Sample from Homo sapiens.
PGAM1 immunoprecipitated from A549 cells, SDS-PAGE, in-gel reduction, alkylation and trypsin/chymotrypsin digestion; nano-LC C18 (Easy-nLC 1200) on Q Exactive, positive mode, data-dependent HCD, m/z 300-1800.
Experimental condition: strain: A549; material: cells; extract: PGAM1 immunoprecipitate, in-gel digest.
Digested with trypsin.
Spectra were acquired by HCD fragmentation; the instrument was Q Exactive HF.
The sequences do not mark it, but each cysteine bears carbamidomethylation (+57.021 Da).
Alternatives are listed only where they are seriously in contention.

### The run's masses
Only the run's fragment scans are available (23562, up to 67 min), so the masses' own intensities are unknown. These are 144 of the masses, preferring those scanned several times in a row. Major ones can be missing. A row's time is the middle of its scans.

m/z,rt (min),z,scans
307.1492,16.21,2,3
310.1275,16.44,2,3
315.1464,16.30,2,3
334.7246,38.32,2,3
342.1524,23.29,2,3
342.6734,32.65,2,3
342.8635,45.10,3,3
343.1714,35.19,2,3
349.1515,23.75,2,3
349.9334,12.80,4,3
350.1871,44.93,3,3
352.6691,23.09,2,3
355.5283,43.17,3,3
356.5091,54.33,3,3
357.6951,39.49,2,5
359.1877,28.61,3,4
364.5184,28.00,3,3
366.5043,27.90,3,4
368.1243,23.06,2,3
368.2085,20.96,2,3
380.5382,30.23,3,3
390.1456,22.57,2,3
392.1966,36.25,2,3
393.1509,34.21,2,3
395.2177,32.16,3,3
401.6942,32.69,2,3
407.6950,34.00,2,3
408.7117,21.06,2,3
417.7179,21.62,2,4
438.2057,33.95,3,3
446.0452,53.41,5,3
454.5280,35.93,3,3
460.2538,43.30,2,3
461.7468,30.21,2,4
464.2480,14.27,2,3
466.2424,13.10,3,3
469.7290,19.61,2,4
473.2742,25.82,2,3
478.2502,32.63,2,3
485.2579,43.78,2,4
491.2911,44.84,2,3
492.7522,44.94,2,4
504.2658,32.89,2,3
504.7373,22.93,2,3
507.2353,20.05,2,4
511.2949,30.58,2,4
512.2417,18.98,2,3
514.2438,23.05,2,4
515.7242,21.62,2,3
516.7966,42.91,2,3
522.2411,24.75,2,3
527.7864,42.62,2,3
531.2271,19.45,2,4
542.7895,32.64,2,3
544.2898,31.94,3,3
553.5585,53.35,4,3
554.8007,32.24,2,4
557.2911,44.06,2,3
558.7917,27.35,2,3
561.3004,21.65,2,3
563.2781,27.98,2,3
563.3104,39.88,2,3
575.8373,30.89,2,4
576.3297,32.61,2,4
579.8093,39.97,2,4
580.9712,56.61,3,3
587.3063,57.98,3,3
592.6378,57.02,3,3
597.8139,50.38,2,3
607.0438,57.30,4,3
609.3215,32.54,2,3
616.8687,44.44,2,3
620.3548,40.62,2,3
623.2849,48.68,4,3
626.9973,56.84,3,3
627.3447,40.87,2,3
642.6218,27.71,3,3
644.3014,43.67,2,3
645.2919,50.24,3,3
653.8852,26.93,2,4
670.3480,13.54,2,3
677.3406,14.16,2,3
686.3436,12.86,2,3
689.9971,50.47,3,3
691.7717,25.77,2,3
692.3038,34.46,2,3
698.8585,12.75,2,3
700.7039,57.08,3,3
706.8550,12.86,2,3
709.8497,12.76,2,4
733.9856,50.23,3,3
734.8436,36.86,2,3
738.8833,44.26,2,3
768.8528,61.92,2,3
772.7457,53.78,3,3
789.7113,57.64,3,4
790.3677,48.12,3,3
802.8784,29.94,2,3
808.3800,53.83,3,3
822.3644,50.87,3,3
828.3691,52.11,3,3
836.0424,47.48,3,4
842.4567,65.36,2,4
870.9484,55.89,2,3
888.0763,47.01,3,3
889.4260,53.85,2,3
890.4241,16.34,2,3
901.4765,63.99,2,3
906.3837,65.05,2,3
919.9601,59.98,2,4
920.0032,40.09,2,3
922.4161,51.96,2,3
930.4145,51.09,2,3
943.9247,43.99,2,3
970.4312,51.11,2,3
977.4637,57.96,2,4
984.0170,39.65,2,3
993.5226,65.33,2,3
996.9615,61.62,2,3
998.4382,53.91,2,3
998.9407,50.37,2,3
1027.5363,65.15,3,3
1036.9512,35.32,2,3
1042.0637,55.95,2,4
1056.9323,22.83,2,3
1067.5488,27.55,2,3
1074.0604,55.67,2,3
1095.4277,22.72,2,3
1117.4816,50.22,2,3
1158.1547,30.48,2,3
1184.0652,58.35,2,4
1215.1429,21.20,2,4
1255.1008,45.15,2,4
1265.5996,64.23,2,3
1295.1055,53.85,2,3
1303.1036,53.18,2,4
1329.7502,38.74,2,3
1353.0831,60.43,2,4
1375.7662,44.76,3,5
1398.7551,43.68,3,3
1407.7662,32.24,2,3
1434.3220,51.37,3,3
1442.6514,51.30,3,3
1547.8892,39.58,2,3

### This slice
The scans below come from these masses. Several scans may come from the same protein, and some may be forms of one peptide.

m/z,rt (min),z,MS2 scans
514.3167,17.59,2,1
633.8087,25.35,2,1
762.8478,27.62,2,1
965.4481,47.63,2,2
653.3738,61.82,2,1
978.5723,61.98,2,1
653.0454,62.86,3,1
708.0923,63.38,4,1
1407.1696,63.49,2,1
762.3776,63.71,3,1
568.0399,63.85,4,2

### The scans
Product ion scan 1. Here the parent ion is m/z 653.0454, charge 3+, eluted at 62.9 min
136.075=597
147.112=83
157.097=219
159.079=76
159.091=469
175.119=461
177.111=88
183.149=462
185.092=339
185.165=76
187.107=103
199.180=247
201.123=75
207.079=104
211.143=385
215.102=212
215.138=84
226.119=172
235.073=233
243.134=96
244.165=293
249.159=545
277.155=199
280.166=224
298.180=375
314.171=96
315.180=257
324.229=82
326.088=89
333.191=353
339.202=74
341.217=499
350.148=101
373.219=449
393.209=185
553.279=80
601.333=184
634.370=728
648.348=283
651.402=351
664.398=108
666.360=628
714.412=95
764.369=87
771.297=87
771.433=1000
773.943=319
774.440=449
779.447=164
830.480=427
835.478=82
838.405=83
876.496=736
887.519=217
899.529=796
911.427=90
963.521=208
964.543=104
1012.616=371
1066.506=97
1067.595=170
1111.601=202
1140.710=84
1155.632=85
Fragment ions:
| m/z | ion |
|---|---|
| 136.075 | imm Y |
| 157.097 | a2 |
| 159.091 | imm W |
| 175.119 | y1 |
| 185.092 | b2 |
| 280.166 | b3-H2O |
| 298.180 | b3 |
| 324.229 | int. PIL |
| 373.219 | y3 |
| 601.333 | y5 |
| 714.412 | y6 |
| 771.433 | y7 |
| 773.943 | y13 2+ |
| 774.440 | y13 2+ isotope |
| 830.480 | y14 2+ |
| 899.529 | y8 |
| 1012.616 | y9 |
| 1140.710 | y10 |
Match: SPILGYWKIKGLVQ(+0.98)PTR, firm
From: Glutathione S-transferase class-mu 26 kDa isozyme (P08515, Schistosoma japonicum)

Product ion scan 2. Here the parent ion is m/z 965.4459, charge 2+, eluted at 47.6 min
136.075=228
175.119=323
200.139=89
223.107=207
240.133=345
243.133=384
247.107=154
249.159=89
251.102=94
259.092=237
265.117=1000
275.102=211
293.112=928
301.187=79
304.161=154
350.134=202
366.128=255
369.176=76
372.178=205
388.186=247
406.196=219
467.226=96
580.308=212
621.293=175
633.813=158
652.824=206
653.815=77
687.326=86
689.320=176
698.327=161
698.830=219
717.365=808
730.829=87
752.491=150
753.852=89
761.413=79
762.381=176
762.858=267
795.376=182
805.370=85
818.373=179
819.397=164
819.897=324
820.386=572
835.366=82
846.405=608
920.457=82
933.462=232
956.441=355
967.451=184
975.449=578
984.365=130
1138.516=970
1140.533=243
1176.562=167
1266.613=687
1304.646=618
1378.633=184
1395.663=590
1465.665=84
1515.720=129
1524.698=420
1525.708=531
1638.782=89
Fragment ions:
| m/z | ion |
|---|---|
| 136.075 | imm Y |
| 175.119 | y1 |
| 243.133 | int. LE |
| 259.092 | int. EE |
| 265.117 | a2 |
| 275.102 | b2-H2O |
| 293.112 | b2 |
| 304.161 | y2 |
| 372.178 | int. LEE |
| 388.186 | b3-H2O |
| 406.196 | b3 |
| 467.226 | y3 |
| 580.308 | y4 |
| 633.813 | y9 2+ |
| 689.320 | y10-H2O 2+ |
| 698.327 | y10 2+ |
| 698.830 | y10 2+ isotope |
| 717.365 | y5 |
| 753.852 | y11-H2O 2+ |
| 762.858 | y11 2+ |
| 805.370 | b12-NH3 2+ |
| 819.397 | y12 2+ |
| 846.405 | y6 |
| 956.441 | prec-H2O 2+ |
| 975.449 | y7 |
| 1138.516 | y8 |
| 1266.613 | y9 |
| 1378.633 | y10-NH3 |
| 1395.663 | y10 |
| 1524.698 | y11 |
| 1525.708 | y11 isotope |
Match: EYLEEKYEEHLYER, firm
From: Glutathione S-transferase class-mu 26 kDa isozyme (P08515, Schistosoma japonicum)

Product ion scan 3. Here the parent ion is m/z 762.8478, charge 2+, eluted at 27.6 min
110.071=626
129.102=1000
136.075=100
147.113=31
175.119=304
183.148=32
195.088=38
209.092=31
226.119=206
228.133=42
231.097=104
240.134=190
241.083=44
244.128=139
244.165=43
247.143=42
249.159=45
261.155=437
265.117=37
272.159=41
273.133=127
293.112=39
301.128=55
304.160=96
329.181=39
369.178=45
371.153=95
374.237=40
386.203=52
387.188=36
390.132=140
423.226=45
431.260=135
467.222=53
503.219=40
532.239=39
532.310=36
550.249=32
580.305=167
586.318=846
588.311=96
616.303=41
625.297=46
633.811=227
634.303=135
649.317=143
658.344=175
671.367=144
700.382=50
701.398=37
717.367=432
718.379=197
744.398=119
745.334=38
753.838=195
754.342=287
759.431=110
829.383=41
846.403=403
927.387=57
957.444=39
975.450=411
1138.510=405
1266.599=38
Against scan 2, the neutral mass is about 405.20 Da lighter. Recurring here: that scan's y3, y4, y5, y6, y7, y8, y9 and y9 2+.
Fragment ions:
| m/z | ion |
|---|---|
| 110.071 | imm H |
| 136.075 | imm Y |
| 175.119 | y1 |
| 231.097 | a2 |
| 241.083 | b2-H2O |
| 265.117 | int. YE-CO |
| 293.112 | int. YE |
| 304.160 | y2 |
| 369.178 | b3-H2O |
| 387.188 | b3 |
| 467.222 | y3 |
| 532.239 | b4-H2O |
| 550.249 | b4 |
| 580.305 | y4 |
| 625.297 | y9-NH3 2+ |
| 633.811 | y9 2+ |
| 717.367 | y5 |
| 753.838 | prec-H2O 2+ |
| 754.342 | prec-NH3 2+ |
| 829.383 | y6-NH3 |
| 846.403 | y6 |
| 927.387 | b7-H2O |
| 957.444 | y7-H2O |
| 975.450 | y7 |
| 1138.510 | y8 |
| 1266.599 | y9 |
Match: EEKYEEHLYER, firm
From: Glutathione S-transferase class-mu 26 kDa isozyme (P08515, Schistosoma japonicum)

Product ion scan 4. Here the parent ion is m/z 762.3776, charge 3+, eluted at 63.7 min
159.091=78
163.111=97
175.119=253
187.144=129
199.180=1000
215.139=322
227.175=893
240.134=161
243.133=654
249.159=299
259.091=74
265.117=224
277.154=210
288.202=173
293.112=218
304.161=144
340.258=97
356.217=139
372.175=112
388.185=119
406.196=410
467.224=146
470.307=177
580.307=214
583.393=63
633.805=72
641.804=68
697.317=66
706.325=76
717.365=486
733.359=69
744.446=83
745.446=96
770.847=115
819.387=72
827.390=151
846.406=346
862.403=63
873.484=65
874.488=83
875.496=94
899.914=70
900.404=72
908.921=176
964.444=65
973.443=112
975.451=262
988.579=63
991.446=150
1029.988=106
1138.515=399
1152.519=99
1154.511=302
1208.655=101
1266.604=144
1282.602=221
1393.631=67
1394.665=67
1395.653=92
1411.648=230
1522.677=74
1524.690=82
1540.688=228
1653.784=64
Compared with scan 2, this peptide measures about 355.23 Da heavier. Shared peaks include that scan's y1, y2, y3 and y4.
Fragment ions:
| m/z | ion |
|---|---|
| 175.119 | y1 |
| 199.180 | a2 |
| 215.139 | int. LE-CO |
| 227.175 | b2 |
| 243.133 | int. LE |
| 249.159 | int. YL-CO |
| 259.091 | int. EE |
| 265.117 | int. EY-CO |
| 277.154 | int. YL |
| 293.112 | int. EY |
| 304.161 | y2 |
| 340.258 | b3 |
| 356.217 | int. LLE |
| 372.175 | int. LEE |
| 388.185 | int. LEY-H2O |
| 406.196 | int. LEY |
| 467.224 | y3 |
| 580.307 | y4 |
| 641.804 | y9 2+ |
| 697.317 | y10-H2O 2+ |
| 706.325 | y10 2+ |
| 733.359 | y5 |
| 745.446 | b6 |
| 770.847 | y11 2+ |
| 827.390 | y12 2+ |
| 862.403 | y6 |
| 874.488 | b7 |
| 899.914 | y13-H2O 2+ |
| 900.404 | y13-NH3 2+ |
| 908.921 | y13 2+ |
| 964.444 | y14-H2O 2+ |
| 973.443 | y14 2+ |
| 991.446 | y7 |
| 1029.988 | y15 2+ |
| 1154.511 | y8 |
| 1282.602 | y9 |
| 1393.631 | y10-H2O |
| 1411.648 | y10 |
| 1522.677 | y11-H2O |
| 1540.688 | y11 |
| 1653.784 | y12 |
Match: LLLEYLEEKYEEH(+15.99)LYER, tentative
From: Glutathione S-transferase class-mu 26 kDa isozyme (P08515, Schistosoma japonicum), if the peptide is right

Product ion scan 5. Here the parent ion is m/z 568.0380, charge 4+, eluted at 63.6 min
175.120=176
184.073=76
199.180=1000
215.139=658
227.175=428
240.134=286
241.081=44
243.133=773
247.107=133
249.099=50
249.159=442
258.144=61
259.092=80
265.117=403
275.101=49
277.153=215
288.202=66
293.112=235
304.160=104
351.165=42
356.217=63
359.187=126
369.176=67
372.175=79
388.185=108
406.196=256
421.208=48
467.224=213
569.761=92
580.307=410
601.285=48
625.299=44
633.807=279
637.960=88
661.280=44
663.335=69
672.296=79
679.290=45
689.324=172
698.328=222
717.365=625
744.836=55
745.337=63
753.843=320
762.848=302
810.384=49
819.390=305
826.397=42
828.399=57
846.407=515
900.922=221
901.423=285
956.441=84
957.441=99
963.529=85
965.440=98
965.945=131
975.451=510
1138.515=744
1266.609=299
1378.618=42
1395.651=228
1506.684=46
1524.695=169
Compared with scan 2, the neutral mass is about 339.25 Da heavier. Shared peaks include that scan's y8, y9, y9 2+, y10, y10 2+, y11, y11 2+ and y12 2+.
Fragment ions:
| m/z | ion |
|---|---|
| 175.120 | y1 |
| 199.180 | a2 |
| 215.139 | int. LE-CO |
| 227.175 | b2 |
| 240.134 | int. EK-H2O |
| 241.081 | int. EE-H2O |
| 243.133 | int. LE |
| 249.159 | int. YL-CO |
| 258.144 | int. EK |
| 259.092 | int. EE |
| 265.117 | int. EY-CO |
| 275.101 | int. EY-H2O |
| 277.153 | int. YL |
| 293.112 | int. EY |
| 304.160 | y2 |
| 356.217 | int. LLE |
| 359.187 | y5 2+ |
| 372.175 | int. LEE |
| 388.185 | int. LEY-H2O |
| 406.196 | int. LEY |
| 421.208 | int. EKY |
| 467.224 | y3 |
| 569.761 | y8 2+ |
| 580.307 | y4 |
| 625.299 | y9-NH3 2+ |
| 633.807 | y9 2+ |
| 689.324 | y10-H2O 2+ |
| 698.328 | y10 2+ |
| 717.365 | y5 |
| 753.843 | y11-H2O 2+ |
| 762.848 | y11 2+ |
| 810.384 | y12-H2O 2+ |
| 819.390 | y12 2+ |
| 828.399 | y6-H2O |
| 846.407 | y6 |
| 900.922 | y13 2+ |
| 901.423 | y13 2+ isotope |
| 956.441 | y14-H2O 2+ |
| 957.441 | y7-H2O |
| 965.440 | y14 2+ |
| 965.945 | y14 2+ isotope |
| 975.451 | y7 |
| 1138.515 | y8 |
| 1266.609 | y9 |
| 1378.618 | y10-NH3 |
| 1395.651 | y10 |
| 1506.684 | y11-H2O |
| 1524.695 | y11 |
Match: LLLEYLEEKYEEHLYER, firm
From: Glutathione S-transferase class-mu 26 kDa isozyme (P08515, Schistosoma japonicum)

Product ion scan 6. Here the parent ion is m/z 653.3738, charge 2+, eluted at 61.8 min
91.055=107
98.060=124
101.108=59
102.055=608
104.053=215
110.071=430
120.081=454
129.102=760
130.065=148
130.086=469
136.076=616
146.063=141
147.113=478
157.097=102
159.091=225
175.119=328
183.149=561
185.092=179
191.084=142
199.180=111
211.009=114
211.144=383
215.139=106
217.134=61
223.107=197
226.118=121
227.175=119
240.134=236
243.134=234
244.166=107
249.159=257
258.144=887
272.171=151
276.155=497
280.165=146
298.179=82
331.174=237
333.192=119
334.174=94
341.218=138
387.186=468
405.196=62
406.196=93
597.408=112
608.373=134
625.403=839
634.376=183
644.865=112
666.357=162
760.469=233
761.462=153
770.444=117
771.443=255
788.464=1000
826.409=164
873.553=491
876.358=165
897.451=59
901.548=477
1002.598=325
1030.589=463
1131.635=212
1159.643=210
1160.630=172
Fragment ions:
| m/z | ion |
|---|---|
| 101.108 | imm K |
| 102.055 | imm E |
| 129.102 | y1-H2O |
| 130.086 | y1-NH3 |
| 136.076 | imm Y |
| 147.113 | y1 |
| 199.180 | int. LL-CO |
| 215.139 | int. LE-CO |
| 227.175 | int. LL |
| 243.134 | int. LE |
| 258.144 | y2-H2O |
| 276.155 | y2 |
| 387.186 | y3-H2O |
| 405.196 | y3 |
| 406.196 | int. LEY |
| 597.408 | a5 |
| 608.373 | b5-NH3 |
| 625.403 | b5 |
| 644.865 | prec-NH3 2+ |
| 760.469 | a6 |
| 771.443 | b6-NH3 |
| 788.464 | b6 |
| 873.553 | a7 |
| 901.548 | b7 |
| 1002.598 | a8 |
| 1030.589 | b8 |
| 1131.635 | y9-H2O |
Match: RLLLEYLEEK, firm
From: Glutathione S-transferase class-mu 26 kDa isozyme (P08515, Schistosoma japonicum)

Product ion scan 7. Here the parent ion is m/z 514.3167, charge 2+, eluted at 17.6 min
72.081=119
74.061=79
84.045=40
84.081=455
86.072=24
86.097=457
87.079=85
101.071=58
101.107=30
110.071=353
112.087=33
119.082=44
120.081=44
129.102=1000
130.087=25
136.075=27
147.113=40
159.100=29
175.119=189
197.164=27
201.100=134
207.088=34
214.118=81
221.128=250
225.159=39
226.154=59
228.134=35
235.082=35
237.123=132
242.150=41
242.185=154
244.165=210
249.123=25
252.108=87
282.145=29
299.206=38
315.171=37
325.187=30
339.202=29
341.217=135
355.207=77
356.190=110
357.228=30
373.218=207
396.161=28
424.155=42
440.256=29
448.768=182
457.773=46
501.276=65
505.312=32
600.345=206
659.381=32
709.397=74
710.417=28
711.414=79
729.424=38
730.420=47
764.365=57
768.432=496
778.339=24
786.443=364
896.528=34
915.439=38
Fragment ions: no assignments
Match: not identified

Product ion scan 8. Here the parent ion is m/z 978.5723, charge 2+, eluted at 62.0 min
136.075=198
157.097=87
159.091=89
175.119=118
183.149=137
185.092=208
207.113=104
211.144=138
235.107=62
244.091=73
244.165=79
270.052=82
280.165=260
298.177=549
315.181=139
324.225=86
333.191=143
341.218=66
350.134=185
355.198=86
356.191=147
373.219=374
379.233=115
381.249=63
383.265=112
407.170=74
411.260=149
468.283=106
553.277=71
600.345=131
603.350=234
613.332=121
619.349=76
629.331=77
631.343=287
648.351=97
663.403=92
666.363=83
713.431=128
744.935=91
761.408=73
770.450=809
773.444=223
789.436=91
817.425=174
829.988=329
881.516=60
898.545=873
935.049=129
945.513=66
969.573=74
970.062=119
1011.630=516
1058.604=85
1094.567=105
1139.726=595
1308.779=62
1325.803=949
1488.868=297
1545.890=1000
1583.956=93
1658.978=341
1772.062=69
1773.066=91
Relative to scan 1, the neutral mass is about 0.98 Da lighter. The peaks in common include that scan's b2, b3, y1 and y3. Moved by the same mass: that scan's y5 to 600.345, y6 to 713.431, y7 to 770.450, y8 to 898.545, y9 to 1011.630.
Fragment ions:
| m/z | ion |
|---|---|
| 136.075 | imm Y |
| 157.097 | a2 |
| 159.091 | imm W |
| 175.119 | y1 |
| 183.149 | int. PI-CO |
| 185.092 | b2 |
| 211.144 | int. PI |
| 280.165 | b3-H2O |
| 298.177 | b3 |
| 315.181 | int. WK |
| 324.225 | int. PIL |
| 341.218 | int. LVQ |
| 356.191 | y3-NH3 |
| 373.219 | y3 |
| 381.249 | int. PILG |
| 383.265 | a4 |
| 407.170 | int. GYW |
| 411.260 | b4 |
| 468.283 | b5 |
| 600.345 | y5 |
| 603.350 | a6 |
| 613.332 | b6-H2O |
| 631.343 | b6 |
| 663.403 | y11 2+ |
| 713.431 | y6 |
| 744.935 | y12 2+ |
| 770.450 | y7 |
| 773.444 | y13 2+ |
| 817.425 | b7 |
| 829.988 | y14 2+ |
| 881.516 | y8-NH3 |
| 898.545 | y8 |
| 935.049 | y16 2+ |
| 945.513 | b8 |
| 969.573 | prec-H2O 2+ |
| 970.062 | prec-NH3 2+ |
| 1011.630 | y9 |
| 1058.604 | b9 |
| 1139.726 | y10 |
| 1308.779 | y11-NH3 |
| 1325.803 | y11 |
| 1488.868 | y12 |
| 1545.890 | y13 |
| 1658.978 | y14 |
| 1772.062 | y15 |
| 1773.066 | y15 isotope |
Match: SPILGYWKIKGLVQPTR, firm
From: Glutathione S-transferase class-mu 26 kDa isozyme (P08515, Schistosoma japonicum)

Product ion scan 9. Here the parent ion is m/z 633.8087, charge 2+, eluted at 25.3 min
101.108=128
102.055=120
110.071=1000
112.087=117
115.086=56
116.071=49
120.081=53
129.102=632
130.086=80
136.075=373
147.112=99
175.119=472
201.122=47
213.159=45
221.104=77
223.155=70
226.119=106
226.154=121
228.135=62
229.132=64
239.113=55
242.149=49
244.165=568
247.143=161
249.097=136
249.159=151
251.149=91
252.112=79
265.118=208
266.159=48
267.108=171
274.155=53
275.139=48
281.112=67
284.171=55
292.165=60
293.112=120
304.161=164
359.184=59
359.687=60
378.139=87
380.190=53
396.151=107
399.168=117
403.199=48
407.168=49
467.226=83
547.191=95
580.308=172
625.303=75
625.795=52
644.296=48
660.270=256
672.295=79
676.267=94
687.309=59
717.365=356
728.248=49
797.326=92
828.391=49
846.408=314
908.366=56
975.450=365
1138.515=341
Compared with scan 3, the neutral mass is about 258.08 Da lighter. The peaks in common include scan 3's y1, y2, y3, y4, y5, y6, y7 and y8. Shifted by that mass: that scan's b4 to 292.165 (b2 here).
Fragment ions:
| m/z | ion |
|---|---|
| 101.108 | a1 |
| 102.055 | imm E |
| 110.071 | imm H |
| 112.087 | imm R-NH3 |
| 136.075 | imm Y |
| 175.119 | y1 |
| 223.155 | int. HL-CO |
| 239.113 | int. EH-CO |
| 249.097 | int. EH-H2O |
| 251.149 | int. HL |
| 265.118 | int. YE-CO |
| 267.108 | int. EH |
| 274.155 | b2-H2O |
| 275.139 | b2-NH3 |
| 292.165 | b2 |
| 293.112 | int. YE |
| 304.161 | y2 |
| 359.184 | y5 2+ |
| 378.139 | int. EEH-H2O |
| 380.190 | int. EHL |
| 396.151 | int. EEH |
| 403.199 | b3-H2O |
| 467.226 | y3 |
| 580.308 | y4 |
| 687.309 | b5 |
| 717.365 | y5 |
| 828.391 | y6-H2O |
| 846.408 | y6 |
| 975.450 | y7 |
| 1138.515 | y8 |
Match: KYEEHLYER, firm
From: Glutathione S-transferase class-mu 26 kDa isozyme (P08515, Schistosoma japonicum)

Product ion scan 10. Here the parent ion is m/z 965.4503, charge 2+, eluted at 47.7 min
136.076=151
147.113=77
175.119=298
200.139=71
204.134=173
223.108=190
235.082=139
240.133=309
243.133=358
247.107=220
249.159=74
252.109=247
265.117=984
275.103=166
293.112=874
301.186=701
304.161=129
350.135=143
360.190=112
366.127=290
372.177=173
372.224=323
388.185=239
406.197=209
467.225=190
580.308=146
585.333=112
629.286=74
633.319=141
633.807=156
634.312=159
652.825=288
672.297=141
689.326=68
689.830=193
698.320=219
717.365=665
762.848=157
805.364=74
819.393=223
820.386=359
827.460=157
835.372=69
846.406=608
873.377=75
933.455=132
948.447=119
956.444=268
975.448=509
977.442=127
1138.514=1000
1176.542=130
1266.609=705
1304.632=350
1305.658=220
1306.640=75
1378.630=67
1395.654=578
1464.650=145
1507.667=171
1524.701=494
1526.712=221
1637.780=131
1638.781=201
The same precursor as scan 2 and at about the same time. Shared peaks include scan 2's y8, y9, y9 2+, y10, y10 2+, y11, y11 2+ and y12 2+.
Fragment ions:
| m/z | ion |
|---|---|
| 136.076 | imm Y |
| 175.119 | y1 |
| 243.133 | int. LE |
| 265.117 | a2 |
| 275.103 | b2-H2O |
| 293.112 | b2 |
| 304.161 | y2 |
| 372.177 | int. LEE |
| 388.185 | b3-H2O |
| 406.197 | b3 |
| 467.225 | y3 |
| 580.308 | y4 |
| 633.807 | y9 2+ |
| 634.312 | y9 2+ isotope |
| 689.326 | y10-H2O 2+ |
| 698.320 | y10 2+ |
| 717.365 | y5 |
| 762.848 | y11 2+ |
| 805.364 | b12-NH3 2+ |
| 819.393 | y12 2+ |
| 846.406 | y6 |
| 956.444 | prec-H2O 2+ |
| 975.448 | y7 |
| 1138.514 | y8 |
| 1266.609 | y9 |
| 1378.630 | y10-NH3 |
| 1395.654 | y10 |
| 1507.667 | y11-NH3 |
| 1524.701 | y11 |
| 1637.780 | y12 |
| 1638.781 | y12 isotope |
Match: EYLEEKYEEHLYER, firm
From: Glutathione S-transferase class-mu 26 kDa isozyme (P08515, Schistosoma japonicum)

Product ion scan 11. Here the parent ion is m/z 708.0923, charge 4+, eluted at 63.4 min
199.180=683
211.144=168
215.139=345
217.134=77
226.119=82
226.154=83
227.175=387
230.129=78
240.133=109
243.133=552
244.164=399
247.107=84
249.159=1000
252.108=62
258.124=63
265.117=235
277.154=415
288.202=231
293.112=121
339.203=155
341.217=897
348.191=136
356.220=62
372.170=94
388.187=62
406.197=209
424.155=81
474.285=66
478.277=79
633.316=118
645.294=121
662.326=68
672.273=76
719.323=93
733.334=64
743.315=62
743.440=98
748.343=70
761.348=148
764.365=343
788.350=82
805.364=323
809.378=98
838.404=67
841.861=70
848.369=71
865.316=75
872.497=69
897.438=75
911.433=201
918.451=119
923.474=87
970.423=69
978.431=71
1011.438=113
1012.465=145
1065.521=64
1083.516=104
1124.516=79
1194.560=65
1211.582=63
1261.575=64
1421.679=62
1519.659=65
Fragment ions: no assignments
Match: not identified

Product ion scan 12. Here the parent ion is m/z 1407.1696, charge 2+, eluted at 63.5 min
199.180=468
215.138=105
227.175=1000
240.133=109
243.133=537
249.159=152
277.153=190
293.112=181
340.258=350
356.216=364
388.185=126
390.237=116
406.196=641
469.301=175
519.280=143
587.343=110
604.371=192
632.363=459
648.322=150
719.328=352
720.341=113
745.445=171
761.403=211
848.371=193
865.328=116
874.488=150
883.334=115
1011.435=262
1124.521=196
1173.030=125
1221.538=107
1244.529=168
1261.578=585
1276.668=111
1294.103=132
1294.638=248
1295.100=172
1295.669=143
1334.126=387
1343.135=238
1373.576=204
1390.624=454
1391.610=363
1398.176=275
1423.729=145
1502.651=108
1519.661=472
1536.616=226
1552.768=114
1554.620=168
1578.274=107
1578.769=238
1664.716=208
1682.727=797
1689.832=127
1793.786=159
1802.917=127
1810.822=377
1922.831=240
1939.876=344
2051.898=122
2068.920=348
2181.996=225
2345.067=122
Compared with scan 5, the neutral mass is about 544.20 Da heavier. Shared peaks include that scan's b2. Moved by the same mass: that scan's y1 to 719.328 (y6 here), y2 to 848.371 (y7 here), y3 to 1011.435 (y8 here), y4 to 1124.521 (y9 here), y5 to 1261.578 (y10 here).
Fragment ions:
| m/z | ion |
|---|---|
| 199.180 | a2 |
| 215.138 | int. LE-CO |
| 227.175 | b2 |
| 243.133 | int. LE |
| 249.159 | int. YL-CO |
| 277.153 | int. YL |
| 293.112 | int. EY |
| 340.258 | b3 |
| 356.216 | int. LLE |
| 388.185 | int. LEY-H2O |
| 406.196 | int. LEY |
| 469.301 | b4 |
| 519.280 | int. LLEY |
| 604.371 | a5 |
| 632.363 | b5 |
| 719.328 | y6 |
| 745.445 | b6 |
| 848.371 | y7 |
| 874.488 | b7 |
| 1011.435 | y8 |
| 1124.521 | y9 |
| 1173.030 | y18 2+ |
| 1261.578 | y10 |
| 1276.668 | b10-H2O |
| 1294.103 | y20 2+ |
| 1334.126 | b21 2+ |
| 1390.624 | y11 |
| 1398.176 | prec-H2O 2+ |
| 1423.729 | b11 |
| 1502.651 | y12-NH3 |
| 1519.661 | y12 |
| 1552.768 | b12 |
| 1664.716 | y13-H2O |
| 1682.727 | y13 |
| 1689.832 | b13 |
| 1793.786 | y14-NH3 |
| 1802.917 | b14 |
| 1810.822 | y14 |
| 1922.831 | y15-NH3 |
| 1939.876 | y15 |
| 2051.898 | y16-NH3 |
| 2068.920 | y16 |
| 2181.996 | y17 |
| 2345.067 | y18 |
Match: LLLEYLEEKYEEHLYERDEGDK, firm
From: Glutathione S-transferase class-mu 26 kDa isozyme (P08515, Schistosoma japonicum)

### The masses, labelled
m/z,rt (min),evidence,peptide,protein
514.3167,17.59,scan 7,unassigned,-
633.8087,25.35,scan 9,KYEEHLYER,Glutathione S-transferase class-mu 26 kDa isozyme (P08515)
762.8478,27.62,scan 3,EEKYEEHLYER,Glutathione S-transferase class-mu 26 kDa isozyme (P08515)
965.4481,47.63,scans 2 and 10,EYLEEKYEEHLYER,Glutathione S-transferase class-mu 26 kDa isozyme (P08515)
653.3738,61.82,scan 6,RLLLEYLEEK,Glutathione S-transferase class-mu 26 kDa isozyme (P08515)
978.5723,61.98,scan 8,SPILGYWKIKGLVQPTR,Glutathione S-transferase class-mu 26 kDa isozyme (P08515)
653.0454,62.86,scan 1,SPILGYWKIKGLVQ(+0.98)PTR,Glutathione S-transferase class-mu 26 kDa isozyme (P08515)
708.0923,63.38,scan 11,unassigned,-
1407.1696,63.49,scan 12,LLLEYLEEKYEEHLYERDEGDK,Glutathione S-transferase class-mu 26 kDa isozyme (P08515)
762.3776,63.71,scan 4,LLLEYLEEKYEEH(+15.99)LYER (uncertain),"Glutathione S-transferase class-mu 26 kDa isozyme (P08515), if the peptide is right"
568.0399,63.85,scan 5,LLLEYLEEKYEEHLYER,Glutathione S-transferase class-mu 26 kDa isozyme (P08515)

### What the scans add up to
- Scans 1, 2, 3, 5, 6, 8, 9, 10 and 12: 7 peptides of Glutathione S-transferase class-mu 26 kDa isozyme (P08515, Schistosoma japonicum). These scans cover residues 2-40 of its 218 residues. Scan 4 may belong here too.